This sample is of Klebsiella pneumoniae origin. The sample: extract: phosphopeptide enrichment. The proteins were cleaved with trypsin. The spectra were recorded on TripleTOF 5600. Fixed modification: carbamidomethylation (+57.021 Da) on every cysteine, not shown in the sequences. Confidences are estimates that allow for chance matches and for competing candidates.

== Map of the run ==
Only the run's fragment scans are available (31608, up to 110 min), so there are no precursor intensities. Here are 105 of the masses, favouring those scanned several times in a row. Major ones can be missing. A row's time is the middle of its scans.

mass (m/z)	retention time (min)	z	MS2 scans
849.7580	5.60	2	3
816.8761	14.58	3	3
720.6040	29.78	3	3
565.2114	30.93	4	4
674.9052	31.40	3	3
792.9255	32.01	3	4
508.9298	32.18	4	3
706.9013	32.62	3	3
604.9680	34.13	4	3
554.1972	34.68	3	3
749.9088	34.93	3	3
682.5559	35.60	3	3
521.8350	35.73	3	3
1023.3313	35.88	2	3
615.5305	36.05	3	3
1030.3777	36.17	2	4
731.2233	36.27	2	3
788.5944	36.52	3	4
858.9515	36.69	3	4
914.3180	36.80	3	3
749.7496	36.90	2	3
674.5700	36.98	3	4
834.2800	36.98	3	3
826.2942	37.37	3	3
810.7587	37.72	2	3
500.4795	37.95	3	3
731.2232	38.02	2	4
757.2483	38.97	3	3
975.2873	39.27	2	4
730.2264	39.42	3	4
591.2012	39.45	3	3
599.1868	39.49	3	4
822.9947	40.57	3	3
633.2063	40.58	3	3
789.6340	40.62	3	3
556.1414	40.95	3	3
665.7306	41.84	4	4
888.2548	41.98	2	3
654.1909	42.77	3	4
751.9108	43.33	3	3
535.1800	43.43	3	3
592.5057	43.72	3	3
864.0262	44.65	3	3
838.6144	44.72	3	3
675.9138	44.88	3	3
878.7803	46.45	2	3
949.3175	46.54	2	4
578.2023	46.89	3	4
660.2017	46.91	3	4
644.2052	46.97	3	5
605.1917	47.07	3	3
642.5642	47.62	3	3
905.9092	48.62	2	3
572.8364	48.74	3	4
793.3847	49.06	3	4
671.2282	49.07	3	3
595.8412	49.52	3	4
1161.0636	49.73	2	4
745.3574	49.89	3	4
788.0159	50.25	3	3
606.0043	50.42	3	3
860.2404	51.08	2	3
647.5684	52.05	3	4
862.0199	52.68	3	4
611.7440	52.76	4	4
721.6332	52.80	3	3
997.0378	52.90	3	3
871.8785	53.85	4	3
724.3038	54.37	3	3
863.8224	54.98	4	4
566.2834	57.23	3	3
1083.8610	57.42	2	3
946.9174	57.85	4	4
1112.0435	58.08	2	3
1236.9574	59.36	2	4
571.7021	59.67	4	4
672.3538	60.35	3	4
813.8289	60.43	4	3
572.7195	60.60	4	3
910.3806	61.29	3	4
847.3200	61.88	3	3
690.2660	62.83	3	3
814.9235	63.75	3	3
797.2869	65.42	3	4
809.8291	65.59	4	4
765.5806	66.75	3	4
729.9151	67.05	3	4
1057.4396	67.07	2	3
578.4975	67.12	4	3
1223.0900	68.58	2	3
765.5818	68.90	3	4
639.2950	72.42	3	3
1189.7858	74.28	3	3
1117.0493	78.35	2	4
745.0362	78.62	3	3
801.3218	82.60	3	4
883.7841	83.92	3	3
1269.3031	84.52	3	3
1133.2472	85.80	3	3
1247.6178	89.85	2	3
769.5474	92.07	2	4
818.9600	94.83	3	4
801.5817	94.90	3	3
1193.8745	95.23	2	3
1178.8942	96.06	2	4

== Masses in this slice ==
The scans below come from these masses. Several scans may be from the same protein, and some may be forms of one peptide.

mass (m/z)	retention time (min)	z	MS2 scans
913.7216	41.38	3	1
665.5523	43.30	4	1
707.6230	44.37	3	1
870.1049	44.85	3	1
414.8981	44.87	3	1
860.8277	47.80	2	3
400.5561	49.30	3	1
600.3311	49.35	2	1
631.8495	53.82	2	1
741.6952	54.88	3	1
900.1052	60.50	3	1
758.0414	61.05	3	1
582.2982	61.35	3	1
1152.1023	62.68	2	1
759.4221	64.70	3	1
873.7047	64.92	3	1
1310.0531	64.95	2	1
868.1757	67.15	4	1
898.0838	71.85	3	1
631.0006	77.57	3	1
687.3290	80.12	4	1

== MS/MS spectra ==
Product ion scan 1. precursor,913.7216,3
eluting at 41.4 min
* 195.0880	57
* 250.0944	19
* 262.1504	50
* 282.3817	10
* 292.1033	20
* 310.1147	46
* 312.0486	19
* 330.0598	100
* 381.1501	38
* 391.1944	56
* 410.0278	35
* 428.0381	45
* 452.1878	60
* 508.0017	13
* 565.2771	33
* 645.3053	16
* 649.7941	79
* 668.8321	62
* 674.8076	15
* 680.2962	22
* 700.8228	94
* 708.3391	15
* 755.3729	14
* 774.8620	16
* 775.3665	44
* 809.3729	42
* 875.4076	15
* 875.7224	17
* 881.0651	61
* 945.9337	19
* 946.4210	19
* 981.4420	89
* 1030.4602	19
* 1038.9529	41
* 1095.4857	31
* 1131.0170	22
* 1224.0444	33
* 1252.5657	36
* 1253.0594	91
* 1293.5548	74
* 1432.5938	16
Peak identities: 1253.0594 is y24-98^2 isotope | 981.4420 is y18-98^2 | 1293.5548 is y11 | 881.0651 is precursor-98^3 | 452.1878 is b5 | 195.0880 is b2 | 391.1944 is y3 | 262.1504 is y2 | 310.1147 is b3 | 809.3729 is y14-98^2 | 1038.9529 is y19-98^2 | 381.1501 is b4 | 1252.5657 is y24-98^2 | 1224.0444 is y23-98^2 | 565.2771 is b6 | 1095.4857 is y20-98^2 | 1131.0170 is y21-98^2 | 680.2962 is b7 | 292.1033 is b3-18 | 945.9337 is y17-98^2 | 774.8620 is y13^2 | 674.8076 is b14-98^2
Peptide matches:
- HGDAALDAASDS[Phospho]VRPLTVCGCDESR, probability 95%
- HGDAALDAAS[Phospho]DSVRPLTVCGCDESR, probability 5%
Protein: Phosphohistidine phosphatase SixA (sixA, A0A927HTM8)

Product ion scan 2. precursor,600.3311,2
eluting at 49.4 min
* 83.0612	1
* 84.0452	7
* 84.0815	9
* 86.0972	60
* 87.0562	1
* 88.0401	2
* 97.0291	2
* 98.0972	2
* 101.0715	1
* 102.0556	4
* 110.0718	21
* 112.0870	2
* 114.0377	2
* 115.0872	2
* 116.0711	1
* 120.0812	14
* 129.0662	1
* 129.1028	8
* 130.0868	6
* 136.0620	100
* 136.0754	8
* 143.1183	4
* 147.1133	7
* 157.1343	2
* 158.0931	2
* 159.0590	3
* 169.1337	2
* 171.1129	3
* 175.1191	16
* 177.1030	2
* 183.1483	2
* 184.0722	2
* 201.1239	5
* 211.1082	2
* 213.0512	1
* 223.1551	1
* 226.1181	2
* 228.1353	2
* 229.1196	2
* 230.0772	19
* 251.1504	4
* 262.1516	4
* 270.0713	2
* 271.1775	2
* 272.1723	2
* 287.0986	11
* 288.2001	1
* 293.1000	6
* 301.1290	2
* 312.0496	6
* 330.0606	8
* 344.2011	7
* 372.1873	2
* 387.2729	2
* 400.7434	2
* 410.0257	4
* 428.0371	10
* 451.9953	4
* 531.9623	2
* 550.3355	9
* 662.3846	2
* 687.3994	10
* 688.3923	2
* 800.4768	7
Peak identities: 86.0972 is L/I immonium | 110.0718 is H immonium | 230.0772 is b2 | 175.1191 is y1 | 287.0986 is b3 | 687.3994 is y5 | 550.3355 is y4 | 136.0754 is Y immonium | 344.2011 is y5^2 | 800.4768 is y6 | 143.1183 is GI-28 internal | 251.1504 is LH internal | 171.1129 is GI internal | 301.1290 is HY internal | 387.2729 is y3 | 271.1775 is y2-17 | 270.0713 is b3-17 | 158.0931 is y1-17 | 88.0401 is D immonium | 112.0870 is R-17 immonium | 400.7434 is y6^2 | 213.0512 is b2-17 | 87.0562 is a1 | 288.2001 is y2 | 223.1551 is LH-28 internal
Peptide matches:
- NDGILHYVIR, probability 99%
Protein: Aconitate hydratase (acnA, A0A486SD56)

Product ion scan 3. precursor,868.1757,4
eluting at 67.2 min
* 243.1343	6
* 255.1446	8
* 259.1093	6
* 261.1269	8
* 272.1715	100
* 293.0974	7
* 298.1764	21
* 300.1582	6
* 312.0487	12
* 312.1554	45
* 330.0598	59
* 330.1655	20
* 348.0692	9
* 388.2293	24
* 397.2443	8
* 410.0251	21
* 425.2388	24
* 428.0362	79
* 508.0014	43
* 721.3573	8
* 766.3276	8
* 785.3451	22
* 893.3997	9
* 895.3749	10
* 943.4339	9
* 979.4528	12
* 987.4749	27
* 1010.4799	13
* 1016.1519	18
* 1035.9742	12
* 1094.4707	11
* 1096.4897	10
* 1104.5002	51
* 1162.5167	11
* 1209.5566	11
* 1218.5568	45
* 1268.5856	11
Peak identities: 1104.5002 is y19^2 | 312.1554 is PVD internal | 1218.5568 is y21^2 | 388.2293 is y3 | 425.2388 is PVDL internal | 785.3451 is y13^2 | 298.1764 is PLS internal | 1016.1519 is y27^3 | 979.4528 is y8 | 1035.9742 is y18^2 | 1209.5566 is y21-18^2 | 1094.4707 is y9 | 397.2443 is LSPV internal
Peptide matches:
- VNPLSPVDLVIDHSVTVDRFGDDEAFEDNVR, probability 90%
Protein: Aconitate hydratase (acnA, A0A486SD56)

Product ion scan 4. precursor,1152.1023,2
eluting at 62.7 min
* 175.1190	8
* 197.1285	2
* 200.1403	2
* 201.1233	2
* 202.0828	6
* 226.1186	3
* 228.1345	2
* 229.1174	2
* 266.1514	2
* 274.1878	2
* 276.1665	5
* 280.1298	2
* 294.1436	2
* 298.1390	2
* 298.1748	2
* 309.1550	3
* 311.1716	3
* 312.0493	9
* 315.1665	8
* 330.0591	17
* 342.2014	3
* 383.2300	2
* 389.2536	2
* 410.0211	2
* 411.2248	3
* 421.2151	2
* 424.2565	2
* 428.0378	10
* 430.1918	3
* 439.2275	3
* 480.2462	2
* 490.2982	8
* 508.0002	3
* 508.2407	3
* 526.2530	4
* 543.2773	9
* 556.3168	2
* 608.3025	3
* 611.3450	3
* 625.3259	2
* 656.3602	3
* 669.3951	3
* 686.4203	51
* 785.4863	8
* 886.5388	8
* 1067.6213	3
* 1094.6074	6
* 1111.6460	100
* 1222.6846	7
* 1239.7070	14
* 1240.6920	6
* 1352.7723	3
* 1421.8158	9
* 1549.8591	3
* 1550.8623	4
Peak identities: 1111.6460 is y11 | 686.4203 is y6 | 1239.7070 is y12 | 543.2773 is b5 | 1421.8158 is y14-98 | 785.4863 is y7 | 490.2982 is y4 | 886.5388 is y8 | 175.1190 is y1 | 315.1665 is ISN internal | 1222.6846 is y12-17 | 1094.6074 is y11-17 | 202.0828 is SN internal | 276.1665 is y2 | 526.2530 is b5-17 | 1550.8623 is y15-98 isotope | 342.2014 is b3 | 656.3602 is b6 | 669.3951 is y6-17 | 1549.8591 is y15-98 | 430.1918 is DISN internal | 411.2248 is b4-18 | 226.1186 is QP internal | 611.3450 is y12-18^2 | 389.2536 is y3 | 201.1233 is a2 | 229.1174 is b2 | 200.1403 is NL-28 internal | 197.1285 is VP internal | 228.1345 is NL internal | 298.1748 is TVP internal
Peptide matches:
- IDISNLQS[Phospho]LQPGATVPVTLTR, probability 99%
Protein: Aconitate hydratase (acnA, A0A486SD56)

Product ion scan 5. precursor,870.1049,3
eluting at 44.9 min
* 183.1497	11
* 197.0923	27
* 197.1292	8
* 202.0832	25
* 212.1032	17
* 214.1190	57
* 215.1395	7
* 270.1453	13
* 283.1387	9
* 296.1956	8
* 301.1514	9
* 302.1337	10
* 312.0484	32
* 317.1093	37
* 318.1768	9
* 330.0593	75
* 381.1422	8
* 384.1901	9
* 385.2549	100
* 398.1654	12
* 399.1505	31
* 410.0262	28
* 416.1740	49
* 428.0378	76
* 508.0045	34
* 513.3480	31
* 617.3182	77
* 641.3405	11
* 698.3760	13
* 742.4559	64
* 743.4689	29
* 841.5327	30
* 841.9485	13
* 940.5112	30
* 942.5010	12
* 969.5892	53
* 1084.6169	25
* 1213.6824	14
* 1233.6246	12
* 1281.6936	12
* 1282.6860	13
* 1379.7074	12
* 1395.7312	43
Peak identities: 385.2549 is y3 | 742.4559 is y6 | 214.1190 is b2 | 969.5892 is y8 | 416.1740 is b4 | 1395.7312 is y12-98 | 317.1093 is NSD internal | 513.3480 is y4 | 399.1505 is b4-17 | 841.5327 is y7 | 197.0923 is b2-17 | 202.0832 is NS internal | 1084.6169 is y9 | 1282.6860 is y11-98 isotope | 841.9485 is y15-98^2 | 698.3760 is y12-98^2 | 1281.6936 is y11-98 | 398.1654 is b4-18 | 641.3405 is y11-98^2 | 302.1337 is SDV internal | 301.1514 is b3 | 283.1387 is b3-18 | 197.1292 is LT-18 internal | 215.1395 is LT internal
Peptide matches:
- VNSDVLTVSTVNS[Phospho]QDQVTQKPLR, probability 99%
Protein: DNA-binding protein Fis (fis, O52537)

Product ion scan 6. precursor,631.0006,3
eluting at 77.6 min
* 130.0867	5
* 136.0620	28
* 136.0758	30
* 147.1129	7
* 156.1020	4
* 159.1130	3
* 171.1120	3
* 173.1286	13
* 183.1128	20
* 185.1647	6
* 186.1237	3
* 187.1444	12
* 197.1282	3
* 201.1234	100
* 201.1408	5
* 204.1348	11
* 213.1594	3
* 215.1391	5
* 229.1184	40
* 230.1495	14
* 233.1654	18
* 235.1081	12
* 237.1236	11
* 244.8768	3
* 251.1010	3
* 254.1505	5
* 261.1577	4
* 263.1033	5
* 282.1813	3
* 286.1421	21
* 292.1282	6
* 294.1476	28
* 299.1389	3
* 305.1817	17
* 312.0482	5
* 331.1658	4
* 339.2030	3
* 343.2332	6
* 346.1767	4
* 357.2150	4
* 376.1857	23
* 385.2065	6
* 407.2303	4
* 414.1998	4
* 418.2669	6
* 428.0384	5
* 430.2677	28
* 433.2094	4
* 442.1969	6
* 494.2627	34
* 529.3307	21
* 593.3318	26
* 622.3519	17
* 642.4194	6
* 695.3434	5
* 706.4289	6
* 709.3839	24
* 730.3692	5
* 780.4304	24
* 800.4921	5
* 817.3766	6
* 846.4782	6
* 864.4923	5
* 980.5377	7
Peak identities: 201.1234 is a2 | 229.1184 is b2 | 136.0758 is Y immonium | 780.4304 is y8 | 709.3839 is y7 | 286.1421 is b3 | 233.1654 is FL-28 internal | 305.1817 is y3 | 622.3519 is y6 | 187.1444 is LT-28 internal | 204.1348 is y2 | 147.1129 is y1 | 980.5377 is y10 | 385.2065 is b4 | 292.1282 is SGF internal | 418.2669 is y4 | 215.1391 is LT internal | 695.3434 is y13-18^2 | 730.3692 is b7-18 | 130.0867 is y1-17 | 357.2150 is a4 | 261.1577 is FL internal | 197.1282 is LT-18 internal | 251.1010 is YS internal | 186.1237 is y2-18 | 171.1120 is IG internal
Peptide matches:
- DIGVVTYYSLASGFLTGK, probability 99%
Protein: Aldo/keto reductase (ETE71_01295, A0A483H5A3)

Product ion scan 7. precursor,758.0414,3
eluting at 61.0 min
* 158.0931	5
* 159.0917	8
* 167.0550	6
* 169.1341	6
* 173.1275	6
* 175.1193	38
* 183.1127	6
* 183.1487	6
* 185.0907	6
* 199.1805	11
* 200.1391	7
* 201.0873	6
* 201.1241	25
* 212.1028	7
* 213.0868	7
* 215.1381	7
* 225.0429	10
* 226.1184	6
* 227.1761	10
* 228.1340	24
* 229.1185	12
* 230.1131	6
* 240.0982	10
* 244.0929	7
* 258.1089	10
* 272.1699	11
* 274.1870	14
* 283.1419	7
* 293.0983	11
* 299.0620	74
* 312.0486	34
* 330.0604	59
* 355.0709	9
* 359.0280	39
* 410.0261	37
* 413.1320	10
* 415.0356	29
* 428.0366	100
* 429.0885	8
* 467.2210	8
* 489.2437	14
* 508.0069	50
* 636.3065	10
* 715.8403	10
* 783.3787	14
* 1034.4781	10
Peak identities: 175.1193 is y1 | 489.2437 is y4 | 783.3787 is y6 | 1034.4781 is y8 | 636.3065 is y5 | 240.0982 is b2-18 | 258.1089 is b2 | 467.2210 is b4-18 | 230.1131 is a2 | 158.0931 is y1-17
Peptide matches:
- QELNLLNAQDVNHFFANER, probability 90%
Protein: GDP-L-fucose synthase (wcaG, Q5KQY4)

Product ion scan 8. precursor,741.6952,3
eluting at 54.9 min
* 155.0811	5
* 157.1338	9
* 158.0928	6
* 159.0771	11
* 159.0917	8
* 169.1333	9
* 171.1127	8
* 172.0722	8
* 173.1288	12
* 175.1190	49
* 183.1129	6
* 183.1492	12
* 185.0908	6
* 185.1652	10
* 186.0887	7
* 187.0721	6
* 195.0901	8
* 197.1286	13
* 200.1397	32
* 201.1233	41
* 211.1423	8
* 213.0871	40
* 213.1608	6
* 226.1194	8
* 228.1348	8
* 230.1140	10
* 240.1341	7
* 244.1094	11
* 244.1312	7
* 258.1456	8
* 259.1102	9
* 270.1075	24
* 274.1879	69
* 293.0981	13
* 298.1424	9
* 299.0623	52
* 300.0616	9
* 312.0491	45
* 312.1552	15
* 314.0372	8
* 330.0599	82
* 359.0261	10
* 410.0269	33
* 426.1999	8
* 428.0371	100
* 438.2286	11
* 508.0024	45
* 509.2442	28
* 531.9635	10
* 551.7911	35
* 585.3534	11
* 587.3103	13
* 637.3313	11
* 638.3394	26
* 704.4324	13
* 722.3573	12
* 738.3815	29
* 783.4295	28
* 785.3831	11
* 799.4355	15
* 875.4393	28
Peak identities: 274.1879 is y2 | 175.1190 is y1 | 738.3815 is y6 | 875.4393 is y7 | 637.3313 is y5 | 171.1127 is b2 | 158.0928 is y1-17
Peptide matches:
- LGPDVTVIS[Phospho]ESGIHTYAEVR, probability 45%
- LGPDVTVISES[Phospho]GIHTYAEVR, probability 40%
- LGPDVT[Phospho]VISESGIHTYAEVR, probability 5%
Protein: Multifunctional fusion protein (trpC, A0A4P0Y494)

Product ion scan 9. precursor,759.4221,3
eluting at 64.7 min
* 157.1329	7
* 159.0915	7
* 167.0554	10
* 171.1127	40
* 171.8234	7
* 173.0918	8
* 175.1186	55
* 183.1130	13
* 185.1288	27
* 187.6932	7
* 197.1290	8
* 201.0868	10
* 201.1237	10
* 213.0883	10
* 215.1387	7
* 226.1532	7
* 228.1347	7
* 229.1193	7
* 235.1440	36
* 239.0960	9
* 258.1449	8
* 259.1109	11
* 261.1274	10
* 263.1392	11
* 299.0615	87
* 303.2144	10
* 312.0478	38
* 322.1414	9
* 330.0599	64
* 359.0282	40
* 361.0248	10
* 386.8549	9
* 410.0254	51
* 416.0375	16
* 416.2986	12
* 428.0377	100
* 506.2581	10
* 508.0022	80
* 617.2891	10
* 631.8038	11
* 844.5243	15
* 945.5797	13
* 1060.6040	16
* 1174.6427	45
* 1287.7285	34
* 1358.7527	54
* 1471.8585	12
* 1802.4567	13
Peak identities: 175.1186 is y1 | 1358.7527 is y12 | 1174.6427 is y10 | 171.1127 is b2 | 1287.7285 is y11 | 1060.6040 is y9 | 844.5243 is y7 | 945.5797 is y8 | 416.2986 is y3 | 1471.8585 is y13 | 303.2144 is y2 | 322.1414 is TGY internal
Peptide matches:
- VAETGYIAIALNDTTEVVIKR, probability 99%
Protein: Sec translocon accessory complex subunit YajC (yajC, A0A378F8H2)

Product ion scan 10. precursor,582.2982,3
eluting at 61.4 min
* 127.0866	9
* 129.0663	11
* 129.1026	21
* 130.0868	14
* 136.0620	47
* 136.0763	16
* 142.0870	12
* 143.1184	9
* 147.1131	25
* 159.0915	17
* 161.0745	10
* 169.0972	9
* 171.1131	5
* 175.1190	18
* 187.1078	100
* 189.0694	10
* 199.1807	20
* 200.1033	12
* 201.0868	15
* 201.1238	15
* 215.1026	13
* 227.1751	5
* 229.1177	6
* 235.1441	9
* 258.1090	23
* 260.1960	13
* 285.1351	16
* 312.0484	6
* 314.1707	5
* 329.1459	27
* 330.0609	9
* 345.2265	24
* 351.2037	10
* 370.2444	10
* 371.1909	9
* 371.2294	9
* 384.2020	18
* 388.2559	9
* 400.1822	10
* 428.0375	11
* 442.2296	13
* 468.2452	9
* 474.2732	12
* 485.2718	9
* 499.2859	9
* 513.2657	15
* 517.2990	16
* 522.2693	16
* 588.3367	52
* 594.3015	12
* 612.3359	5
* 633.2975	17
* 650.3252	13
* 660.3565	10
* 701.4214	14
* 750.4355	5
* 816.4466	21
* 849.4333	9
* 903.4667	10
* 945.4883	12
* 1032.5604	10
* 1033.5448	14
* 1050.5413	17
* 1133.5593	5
Peak identities: 588.3367 is y5 | 329.1459 is AEQ internal | 147.1131 is y1 | 258.1090 is GAE internal | 129.1026 is y1-18 | 816.4466 is y7 | 517.2990 is y4 | 513.2657 is b6 | 701.4214 is y6 | 130.0868 is y1-17 | 442.2296 is LAEQ internal | 260.1960 is y2 | 945.4883 is y8 | 200.1033 is b3 | 400.1822 is b5 | 370.2444 is y3-18 | 371.2294 is y3-17 | 499.2859 is y4-18 | 371.1909 is EQI internal | 388.2559 is y3 | 485.2718 is a6 | 612.3359 is b7 | 1133.5593 is y10 | 314.1707 is AEL internal
Peptide matches:
- AAGAELVGMEDLAEQIK, probability 99%
Protein: Large ribosomal subunit protein uL1 (rplA, A6TGN6)

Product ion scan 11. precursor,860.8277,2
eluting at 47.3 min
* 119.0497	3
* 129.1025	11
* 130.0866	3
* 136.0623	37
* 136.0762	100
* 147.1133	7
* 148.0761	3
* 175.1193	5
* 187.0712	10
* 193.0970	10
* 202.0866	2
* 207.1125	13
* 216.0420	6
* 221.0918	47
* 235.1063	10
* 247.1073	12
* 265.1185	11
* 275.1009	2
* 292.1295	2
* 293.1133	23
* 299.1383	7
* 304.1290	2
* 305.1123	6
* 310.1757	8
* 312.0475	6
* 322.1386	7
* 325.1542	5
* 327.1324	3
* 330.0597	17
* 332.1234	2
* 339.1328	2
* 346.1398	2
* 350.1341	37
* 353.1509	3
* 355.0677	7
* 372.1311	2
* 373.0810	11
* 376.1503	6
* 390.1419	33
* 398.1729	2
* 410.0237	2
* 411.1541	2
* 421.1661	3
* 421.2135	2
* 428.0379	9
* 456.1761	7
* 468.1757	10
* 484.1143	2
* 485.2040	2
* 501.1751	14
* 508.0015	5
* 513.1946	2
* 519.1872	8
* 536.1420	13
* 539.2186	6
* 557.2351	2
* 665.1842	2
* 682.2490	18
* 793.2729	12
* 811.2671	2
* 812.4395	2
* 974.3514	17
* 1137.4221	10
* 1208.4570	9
Peak identities: 136.0762 is Y immonium | 221.0918 is b2 | 350.1341 is b3 | 390.1419 is y2 | 293.1133 is EY internal | 682.2490 is y4 | 974.3514 is y6 | 501.1751 is y3-18 | 536.1420 is YEY[Phospho] internal | 207.1125 is YA-28 internal | 793.2729 is y5-18 | 265.1185 is EY-28 internal | 373.0810 is EY[Phospho] internal | 129.1025 is y1-18 | 1137.4221 is y7 | 193.0970 is a2 | 235.1063 is YA internal | 187.0712 is GE internal | 1208.4570 is y8 | 519.1872 is y3 | 322.1386 is a3 | 147.1133 is y1 | 299.1383 is YY-28 internal | 355.0677 is EY[Phospho]-18 internal | 456.1761 is YYE internal | 216.0420 is Y(ph) immonium | 130.0866 is y1-17 | 327.1324 is YY internal | 332.1234 is b3-18 | 513.1946 is b4 | 398.1729 is YAY internal | 665.1842 is EYEY[Phospho] internal | 372.1311 is y2-18 | 275.1009 is EY-18 internal | 485.2040 is a4
Peptide matches:
- YGEYAYYEYEY[Phospho]K, probability 99%
Protein: Polysaccharide biosynthesis tyrosine autokinase (FME62_08625, A0AAW9UUP7)

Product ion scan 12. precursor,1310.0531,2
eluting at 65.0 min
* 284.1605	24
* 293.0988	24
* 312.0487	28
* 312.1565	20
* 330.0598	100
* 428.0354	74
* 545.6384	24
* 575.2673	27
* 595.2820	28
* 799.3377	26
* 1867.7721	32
Peak identities: 595.2820 is y4 | 575.2673 is b6 | 799.3377 is y6 | 312.1565 is b3-18
Peptide matches:
- DTISSALGLWQDCEEDGM[Oxidation]EYQR, probability 60%
Protein: CopG family transcriptional regulator (yiiF, W9BQC4), if the peptide is right

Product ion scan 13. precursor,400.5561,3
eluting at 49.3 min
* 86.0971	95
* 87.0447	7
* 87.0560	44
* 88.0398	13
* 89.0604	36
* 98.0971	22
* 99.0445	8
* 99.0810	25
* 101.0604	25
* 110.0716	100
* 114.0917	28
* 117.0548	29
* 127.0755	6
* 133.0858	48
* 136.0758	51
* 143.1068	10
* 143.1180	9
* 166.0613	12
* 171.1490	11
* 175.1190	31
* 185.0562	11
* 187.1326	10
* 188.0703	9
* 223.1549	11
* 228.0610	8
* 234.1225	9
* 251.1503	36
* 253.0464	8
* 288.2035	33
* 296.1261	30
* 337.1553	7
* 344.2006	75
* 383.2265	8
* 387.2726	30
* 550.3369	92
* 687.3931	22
The same neutral mass as scan 2, in a different charge state and at about the same time. Recurring here: scan 2's y1, y2, y3, y4, y5 and y5^2.
Peak identities: 110.0716 is H immonium | 86.0971 is L/I immonium | 550.3369 is y4 | 344.2006 is y5^2 | 136.0758 is Y immonium | 87.0560 is a1 | 251.1503 is LH internal | 288.2035 is y2 | 175.1190 is y1 | 387.2726 is y3 | 687.3931 is y5 | 88.0398 is D immonium | 223.1549 is LH-28 internal
Peptide matches:
- NDGILHYVIR, probability 99%
Protein: Aconitate hydratase (acnA, A0A486SD56)

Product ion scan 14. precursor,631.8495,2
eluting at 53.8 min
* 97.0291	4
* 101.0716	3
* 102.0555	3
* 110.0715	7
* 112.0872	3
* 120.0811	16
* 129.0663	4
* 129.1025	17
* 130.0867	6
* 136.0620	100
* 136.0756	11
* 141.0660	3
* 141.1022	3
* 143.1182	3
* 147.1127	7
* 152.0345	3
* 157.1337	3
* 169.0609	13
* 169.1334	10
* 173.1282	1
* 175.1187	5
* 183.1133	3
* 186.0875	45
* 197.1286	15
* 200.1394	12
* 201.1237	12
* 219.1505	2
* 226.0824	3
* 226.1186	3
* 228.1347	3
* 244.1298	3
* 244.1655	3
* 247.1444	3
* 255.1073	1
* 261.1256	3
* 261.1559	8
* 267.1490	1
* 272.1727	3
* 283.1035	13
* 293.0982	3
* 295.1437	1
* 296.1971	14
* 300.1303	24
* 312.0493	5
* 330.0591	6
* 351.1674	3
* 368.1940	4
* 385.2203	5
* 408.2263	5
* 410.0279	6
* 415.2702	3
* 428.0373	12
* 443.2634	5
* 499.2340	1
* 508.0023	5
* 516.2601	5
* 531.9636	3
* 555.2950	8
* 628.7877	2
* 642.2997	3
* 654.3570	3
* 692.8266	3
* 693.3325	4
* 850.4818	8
Peak identities: 186.0875 is b2 | 300.1303 is b3 | 129.1025 is y1-18 | 120.0811 is F immonium | 296.1971 is PVV internal | 169.0609 is b2-17 | 283.1035 is b3-17 | 261.1559 is y2 | 850.4818 is y7 | 555.2950 is y4 | 147.1127 is y1 | 130.0867 is y1-17 | 408.2263 is y3 | 443.2634 is PVVF internal | 101.0716 is Q immonium | 654.3570 is y5 | 244.1298 is y2-17
Peptide matches:
- GQNIPVVFFNK, probability 99%
Protein: D-galactose/methyl-galactoside binding periplasmic protein MglB (KPZU09_69820, A0A919HYY5)

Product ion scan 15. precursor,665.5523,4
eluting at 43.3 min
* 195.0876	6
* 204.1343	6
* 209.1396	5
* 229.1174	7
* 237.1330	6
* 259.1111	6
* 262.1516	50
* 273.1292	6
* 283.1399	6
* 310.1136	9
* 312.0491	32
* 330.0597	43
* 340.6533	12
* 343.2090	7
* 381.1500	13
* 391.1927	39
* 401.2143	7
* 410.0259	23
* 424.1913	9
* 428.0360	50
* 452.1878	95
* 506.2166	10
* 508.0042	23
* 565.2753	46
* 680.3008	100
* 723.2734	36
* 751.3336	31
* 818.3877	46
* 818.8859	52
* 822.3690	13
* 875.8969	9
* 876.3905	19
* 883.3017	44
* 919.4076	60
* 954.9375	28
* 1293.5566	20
Against scan 1, the neutral mass is about 79.96 Da lighter. Recurring here: that scan's b3, b4, b5, b6, b7, y2, y3 and y11.
Peak identities: 680.3008 is b7 | 452.1878 is b5 | 919.4076 is y16^2 | 818.8859 is y14^2 isotope | 262.1516 is y2 | 565.2753 is b6 | 818.3877 is y14^2 | 883.3017 is y7 | 391.1927 is y3 | 723.2734 is y6 | 751.3336 is b8 | 954.9375 is y17^2 | 1293.5566 is y11 | 822.3690 is b9 | 381.1500 is b4 | 340.6533 is b7^2 | 506.2166 is y4 | 424.1913 is a5 | 310.1136 is b3 | 875.8969 is y15^2 | 229.1174 is LD internal | 343.2090 is SVR internal | 283.1399 is b6^2 | 195.0876 is b2
Peptide matches:
- HGDAALDAASDSVRPLTVCGCDESR, probability 99%
Protein: Phosphohistidine phosphatase SixA (sixA, A0A927HTM8)

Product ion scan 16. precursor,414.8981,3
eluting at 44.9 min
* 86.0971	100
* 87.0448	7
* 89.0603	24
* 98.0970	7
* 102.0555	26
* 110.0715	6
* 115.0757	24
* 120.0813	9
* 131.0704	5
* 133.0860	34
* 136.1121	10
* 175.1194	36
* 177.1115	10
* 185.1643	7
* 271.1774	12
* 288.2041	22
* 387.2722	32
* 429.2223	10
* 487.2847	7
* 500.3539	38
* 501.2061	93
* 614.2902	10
Peak identities: 86.0971 is L/I immonium | 501.2061 is b4 | 500.3539 is y4 | 175.1194 is y1 | 387.2722 is y3 | 102.0555 is E immonium | 288.2041 is y2 | 271.1774 is y2-17 | 614.2902 is b5
Peptide matches:
- NRDDIELVLR, probability 99%
Protein: GDP-L-fucose synthase (wcaG, Q5KQY4)

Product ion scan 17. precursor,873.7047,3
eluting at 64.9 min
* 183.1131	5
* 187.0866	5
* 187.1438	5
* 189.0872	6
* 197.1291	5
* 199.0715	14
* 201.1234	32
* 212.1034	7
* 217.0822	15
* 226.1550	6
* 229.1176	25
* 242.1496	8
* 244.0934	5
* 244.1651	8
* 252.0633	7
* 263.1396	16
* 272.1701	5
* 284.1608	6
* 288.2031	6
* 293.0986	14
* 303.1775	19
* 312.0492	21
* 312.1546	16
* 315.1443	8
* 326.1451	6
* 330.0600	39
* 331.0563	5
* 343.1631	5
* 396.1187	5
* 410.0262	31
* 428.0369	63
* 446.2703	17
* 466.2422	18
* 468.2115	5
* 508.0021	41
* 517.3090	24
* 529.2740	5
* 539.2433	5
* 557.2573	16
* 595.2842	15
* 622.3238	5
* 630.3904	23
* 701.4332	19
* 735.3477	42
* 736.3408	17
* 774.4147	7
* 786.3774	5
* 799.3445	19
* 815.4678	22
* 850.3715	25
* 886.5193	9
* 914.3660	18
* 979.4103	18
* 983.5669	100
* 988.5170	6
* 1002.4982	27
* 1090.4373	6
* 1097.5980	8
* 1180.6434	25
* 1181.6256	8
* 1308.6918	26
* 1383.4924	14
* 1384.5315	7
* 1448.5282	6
Peak identities: 735.3477 is y6-64 | 850.3715 is y7-64 | 799.3445 is y6 | 303.1775 is y2 | 466.2422 is y3 | 979.4103 is y8-64 | 914.3660 is y7 | 312.1546 is b3-18 | 557.2573 is b6-18 | 217.0822 is b2 | 595.2842 is y4 | 199.0715 is b2-18 | 189.0872 is a2
Peptide matches:
- DTISSALGLWQDCEEDGM[Oxidation]EYQR, probability 90%
Protein: CopG family transcriptional regulator (yiiF, W9BQC4)

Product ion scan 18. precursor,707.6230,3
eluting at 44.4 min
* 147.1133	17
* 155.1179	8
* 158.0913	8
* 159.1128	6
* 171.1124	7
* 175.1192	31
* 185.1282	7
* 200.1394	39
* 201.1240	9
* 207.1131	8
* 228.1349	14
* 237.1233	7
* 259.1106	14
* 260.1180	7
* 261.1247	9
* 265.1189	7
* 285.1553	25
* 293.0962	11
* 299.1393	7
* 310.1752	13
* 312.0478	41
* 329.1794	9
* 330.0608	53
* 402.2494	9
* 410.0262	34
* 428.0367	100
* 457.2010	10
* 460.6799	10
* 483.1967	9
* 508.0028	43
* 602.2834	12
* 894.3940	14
Peak identities: 147.1133 is y1 | 894.3940 is y6 | 310.1752 is y2 | 602.2834 is y4
Peptide matches:
- ASNKYGEY[Phospho]AYYEYEYK, probability 40%
- ASNKYGEYAY[Phospho]YEYEYK, probability 30%
- ASNKY[Phospho]GEYAYYEYEYK, probability 15%
- AS[Phospho]NKYGEYAYYEYEYK, probability 5%
Protein: Polysaccharide biosynthesis tyrosine autokinase (FME62_08625, A0AAW9UUP7)

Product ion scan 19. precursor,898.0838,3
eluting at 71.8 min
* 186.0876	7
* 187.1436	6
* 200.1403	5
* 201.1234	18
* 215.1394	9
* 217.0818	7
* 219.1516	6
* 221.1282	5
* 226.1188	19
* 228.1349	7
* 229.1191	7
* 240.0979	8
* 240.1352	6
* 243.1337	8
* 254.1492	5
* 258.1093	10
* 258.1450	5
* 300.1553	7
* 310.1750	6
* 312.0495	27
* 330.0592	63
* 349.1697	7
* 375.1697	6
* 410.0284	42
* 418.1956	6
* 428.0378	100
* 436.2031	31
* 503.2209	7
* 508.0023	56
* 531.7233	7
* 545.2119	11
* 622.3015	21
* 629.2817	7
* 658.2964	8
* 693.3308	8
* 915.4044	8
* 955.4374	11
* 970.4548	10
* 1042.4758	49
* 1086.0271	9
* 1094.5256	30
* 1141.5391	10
Peak identities: 1042.4758 is y10 | 436.2031 is y4 | 622.3015 is y6 | 955.4374 is y9 | 545.2119 is b5 | 1141.5391 is y11 | 658.2964 is b6 | 915.4044 is b8 | 693.3308 is y7 | 349.1697 is y3 | 418.1956 is y4-18 | 240.1352 is ASV-18 internal | 258.1450 is ASV internal
Peptide matches:
- ASEQELEQM[Oxidation]ASALFVSDFASVSSDK, probability 90%
Protein: Protein FdhE homolog (fdhE, A6TG82)

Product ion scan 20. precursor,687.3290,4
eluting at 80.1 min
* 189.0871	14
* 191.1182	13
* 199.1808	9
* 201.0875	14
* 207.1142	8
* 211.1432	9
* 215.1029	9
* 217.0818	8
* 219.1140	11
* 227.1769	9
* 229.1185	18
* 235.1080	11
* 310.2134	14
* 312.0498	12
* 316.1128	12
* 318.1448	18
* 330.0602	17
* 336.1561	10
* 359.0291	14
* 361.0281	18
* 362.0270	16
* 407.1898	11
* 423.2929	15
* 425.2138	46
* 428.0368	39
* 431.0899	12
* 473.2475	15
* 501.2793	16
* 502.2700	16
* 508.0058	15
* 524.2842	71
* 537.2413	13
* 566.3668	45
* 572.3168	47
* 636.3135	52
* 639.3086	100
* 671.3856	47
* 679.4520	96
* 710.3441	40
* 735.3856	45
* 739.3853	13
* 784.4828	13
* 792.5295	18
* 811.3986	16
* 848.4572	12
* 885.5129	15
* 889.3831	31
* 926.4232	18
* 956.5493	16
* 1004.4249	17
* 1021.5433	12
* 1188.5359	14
Peak identities: 639.3086 is y5 | 524.2842 is y4 | 425.2138 is y3 | 710.3441 is y6 | 926.4232 is y8 | 318.1448 is b3-18 | 811.3986 is y7 | 502.2700 is b5-18 | 189.0871 is b2 | 407.1898 is b4 | 336.1561 is b3
Peptide matches:
- TSFALLDAFVDHGFDAIDTADVYSR, probability 90%
Protein: Aldo/keto reductase (ETE71_01295, A0A483H5A3)

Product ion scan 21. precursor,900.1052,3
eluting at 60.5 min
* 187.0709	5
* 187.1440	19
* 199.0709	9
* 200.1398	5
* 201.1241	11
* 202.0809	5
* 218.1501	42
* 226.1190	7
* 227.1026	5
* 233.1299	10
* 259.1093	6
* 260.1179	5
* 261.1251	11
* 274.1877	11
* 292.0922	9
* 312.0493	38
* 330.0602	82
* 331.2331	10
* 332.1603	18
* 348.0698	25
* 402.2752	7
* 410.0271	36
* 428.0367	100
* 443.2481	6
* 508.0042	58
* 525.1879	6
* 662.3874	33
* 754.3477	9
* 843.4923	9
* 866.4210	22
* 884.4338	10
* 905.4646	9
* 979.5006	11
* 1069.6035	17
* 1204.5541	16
Peak identities: 218.1501 is y2 | 662.3874 is y6 | 866.4210 is b8-18 | 332.1603 is PYA internal | 201.1241 is y2-17 | 979.5006 is b9-18 | 884.4338 is b8 | 331.2331 is y3 | 905.4646 is y8 | 402.2752 is y4 | 226.1190 is b2 | 443.2481 is SELL internal | 200.1398 is y2-18
Peptide matches:
- QPISESELLQGTLES[Phospho]TNEPYAIAK, probability 55%
- QPISESELLQGTLEST[Phospho]NEPYAIAK, probability 20%
- QPISESELLQGT[Phospho]LESTNEPYAIAK, probability 10%
Protein: GDP-L-fucose synthase (wcaG, Q5KQY4)

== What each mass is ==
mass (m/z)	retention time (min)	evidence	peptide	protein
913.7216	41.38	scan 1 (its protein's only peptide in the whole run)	HGDAALDAASDS[Phospho]VRPLTVCGCDESR (site uncertain)	sixA (rests on one peptide)
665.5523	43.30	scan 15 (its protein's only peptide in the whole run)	HGDAALDAASDSVRPLTVCGCDESR	sixA (rests on one peptide)
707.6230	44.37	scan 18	ASNKYGEY[Phospho]AYYEYEYK (site uncertain)	Polysaccharide biosynthesis tyrosine autokinase (A0AAW9UUP7)
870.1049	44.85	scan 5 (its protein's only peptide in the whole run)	VNSDVLTVSTVNS[Phospho]QDQVTQKPLR	fis (rests on one peptide)
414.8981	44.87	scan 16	NRDDIELVLR	wcaG
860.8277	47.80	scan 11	YGEYAYYEYEY[Phospho]K	Polysaccharide biosynthesis tyrosine autokinase (A0AAW9UUP7)
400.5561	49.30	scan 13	NDGILHYVIR	acnA
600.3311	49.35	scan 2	NDGILHYVIR	acnA
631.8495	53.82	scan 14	GQNIPVVFFNK	D-galactose/methyl-galactoside binding periplasmic protein MglB (A0A919HYY5)
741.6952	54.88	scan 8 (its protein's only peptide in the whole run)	LGPDVTVIS[Phospho]ESGIHTYAEVR (site uncertain)	trpC (rests on one peptide)
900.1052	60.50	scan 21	QPISESELLQGTLES[Phospho]TNEPYAIAK (site uncertain)	wcaG
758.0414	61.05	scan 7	QELNLLNAQDVNHFFANER	wcaG
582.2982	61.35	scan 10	AAGAELVGMEDLAEQIK	rplA
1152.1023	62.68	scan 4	IDISNLQS[Phospho]LQPGATVPVTLTR	acnA
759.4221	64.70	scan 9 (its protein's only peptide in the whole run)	VAETGYIAIALNDTTEVVIKR	yajC (rests on one peptide)
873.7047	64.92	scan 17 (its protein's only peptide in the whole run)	DTISSALGLWQDCEEDGM[Oxidation]EYQR	yiiF (rests on one peptide)
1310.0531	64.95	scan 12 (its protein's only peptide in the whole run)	DTISSALGLWQDCEEDGM[Oxidation]EYQR (uncertain)	yiiF, if the peptide is right (rests on one peptide)
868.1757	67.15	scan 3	VNPLSPVDLVIDHSVTVDRFGDDEAFEDNVR	acnA
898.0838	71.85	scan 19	ASEQELEQM[Oxidation]ASALFVSDFASVSSDK	fdhE
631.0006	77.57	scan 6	DIGVVTYYSLASGFLTGK	Aldo/keto reductase (A0A483H5A3)
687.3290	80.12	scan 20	TSFALLDAFVDHGFDAIDTADVYSR	Aldo/keto reductase (A0A483H5A3)

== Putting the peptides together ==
- Scans 2, 3, 4 and 13: 3 peptides of Aconitate hydratase (acnA, A0A486SD56). These scans cover residues 117-147, 835-855 and 880-889 of its 892 residues.
- Scans 6 and 20: 2 peptides of Aldo/keto reductase (ETE71_01295, A0A483H5A3). These scans cover residues 31-55 and 207-224 of its 317 residues.
- Scans 7, 16 and 21: 3 peptides of GDP-L-fucose synthase (wcaG, Q5KQY4). These scans cover residues 50-59, 62-80 and 142-165 of its 346 residues.
- Scans 11 and 18: 2 peptides of Polysaccharide biosynthesis tyrosine autokinase (FME62_08625, A0AAW9UUP7). These scans cover residues 699-714 of its 717 residues.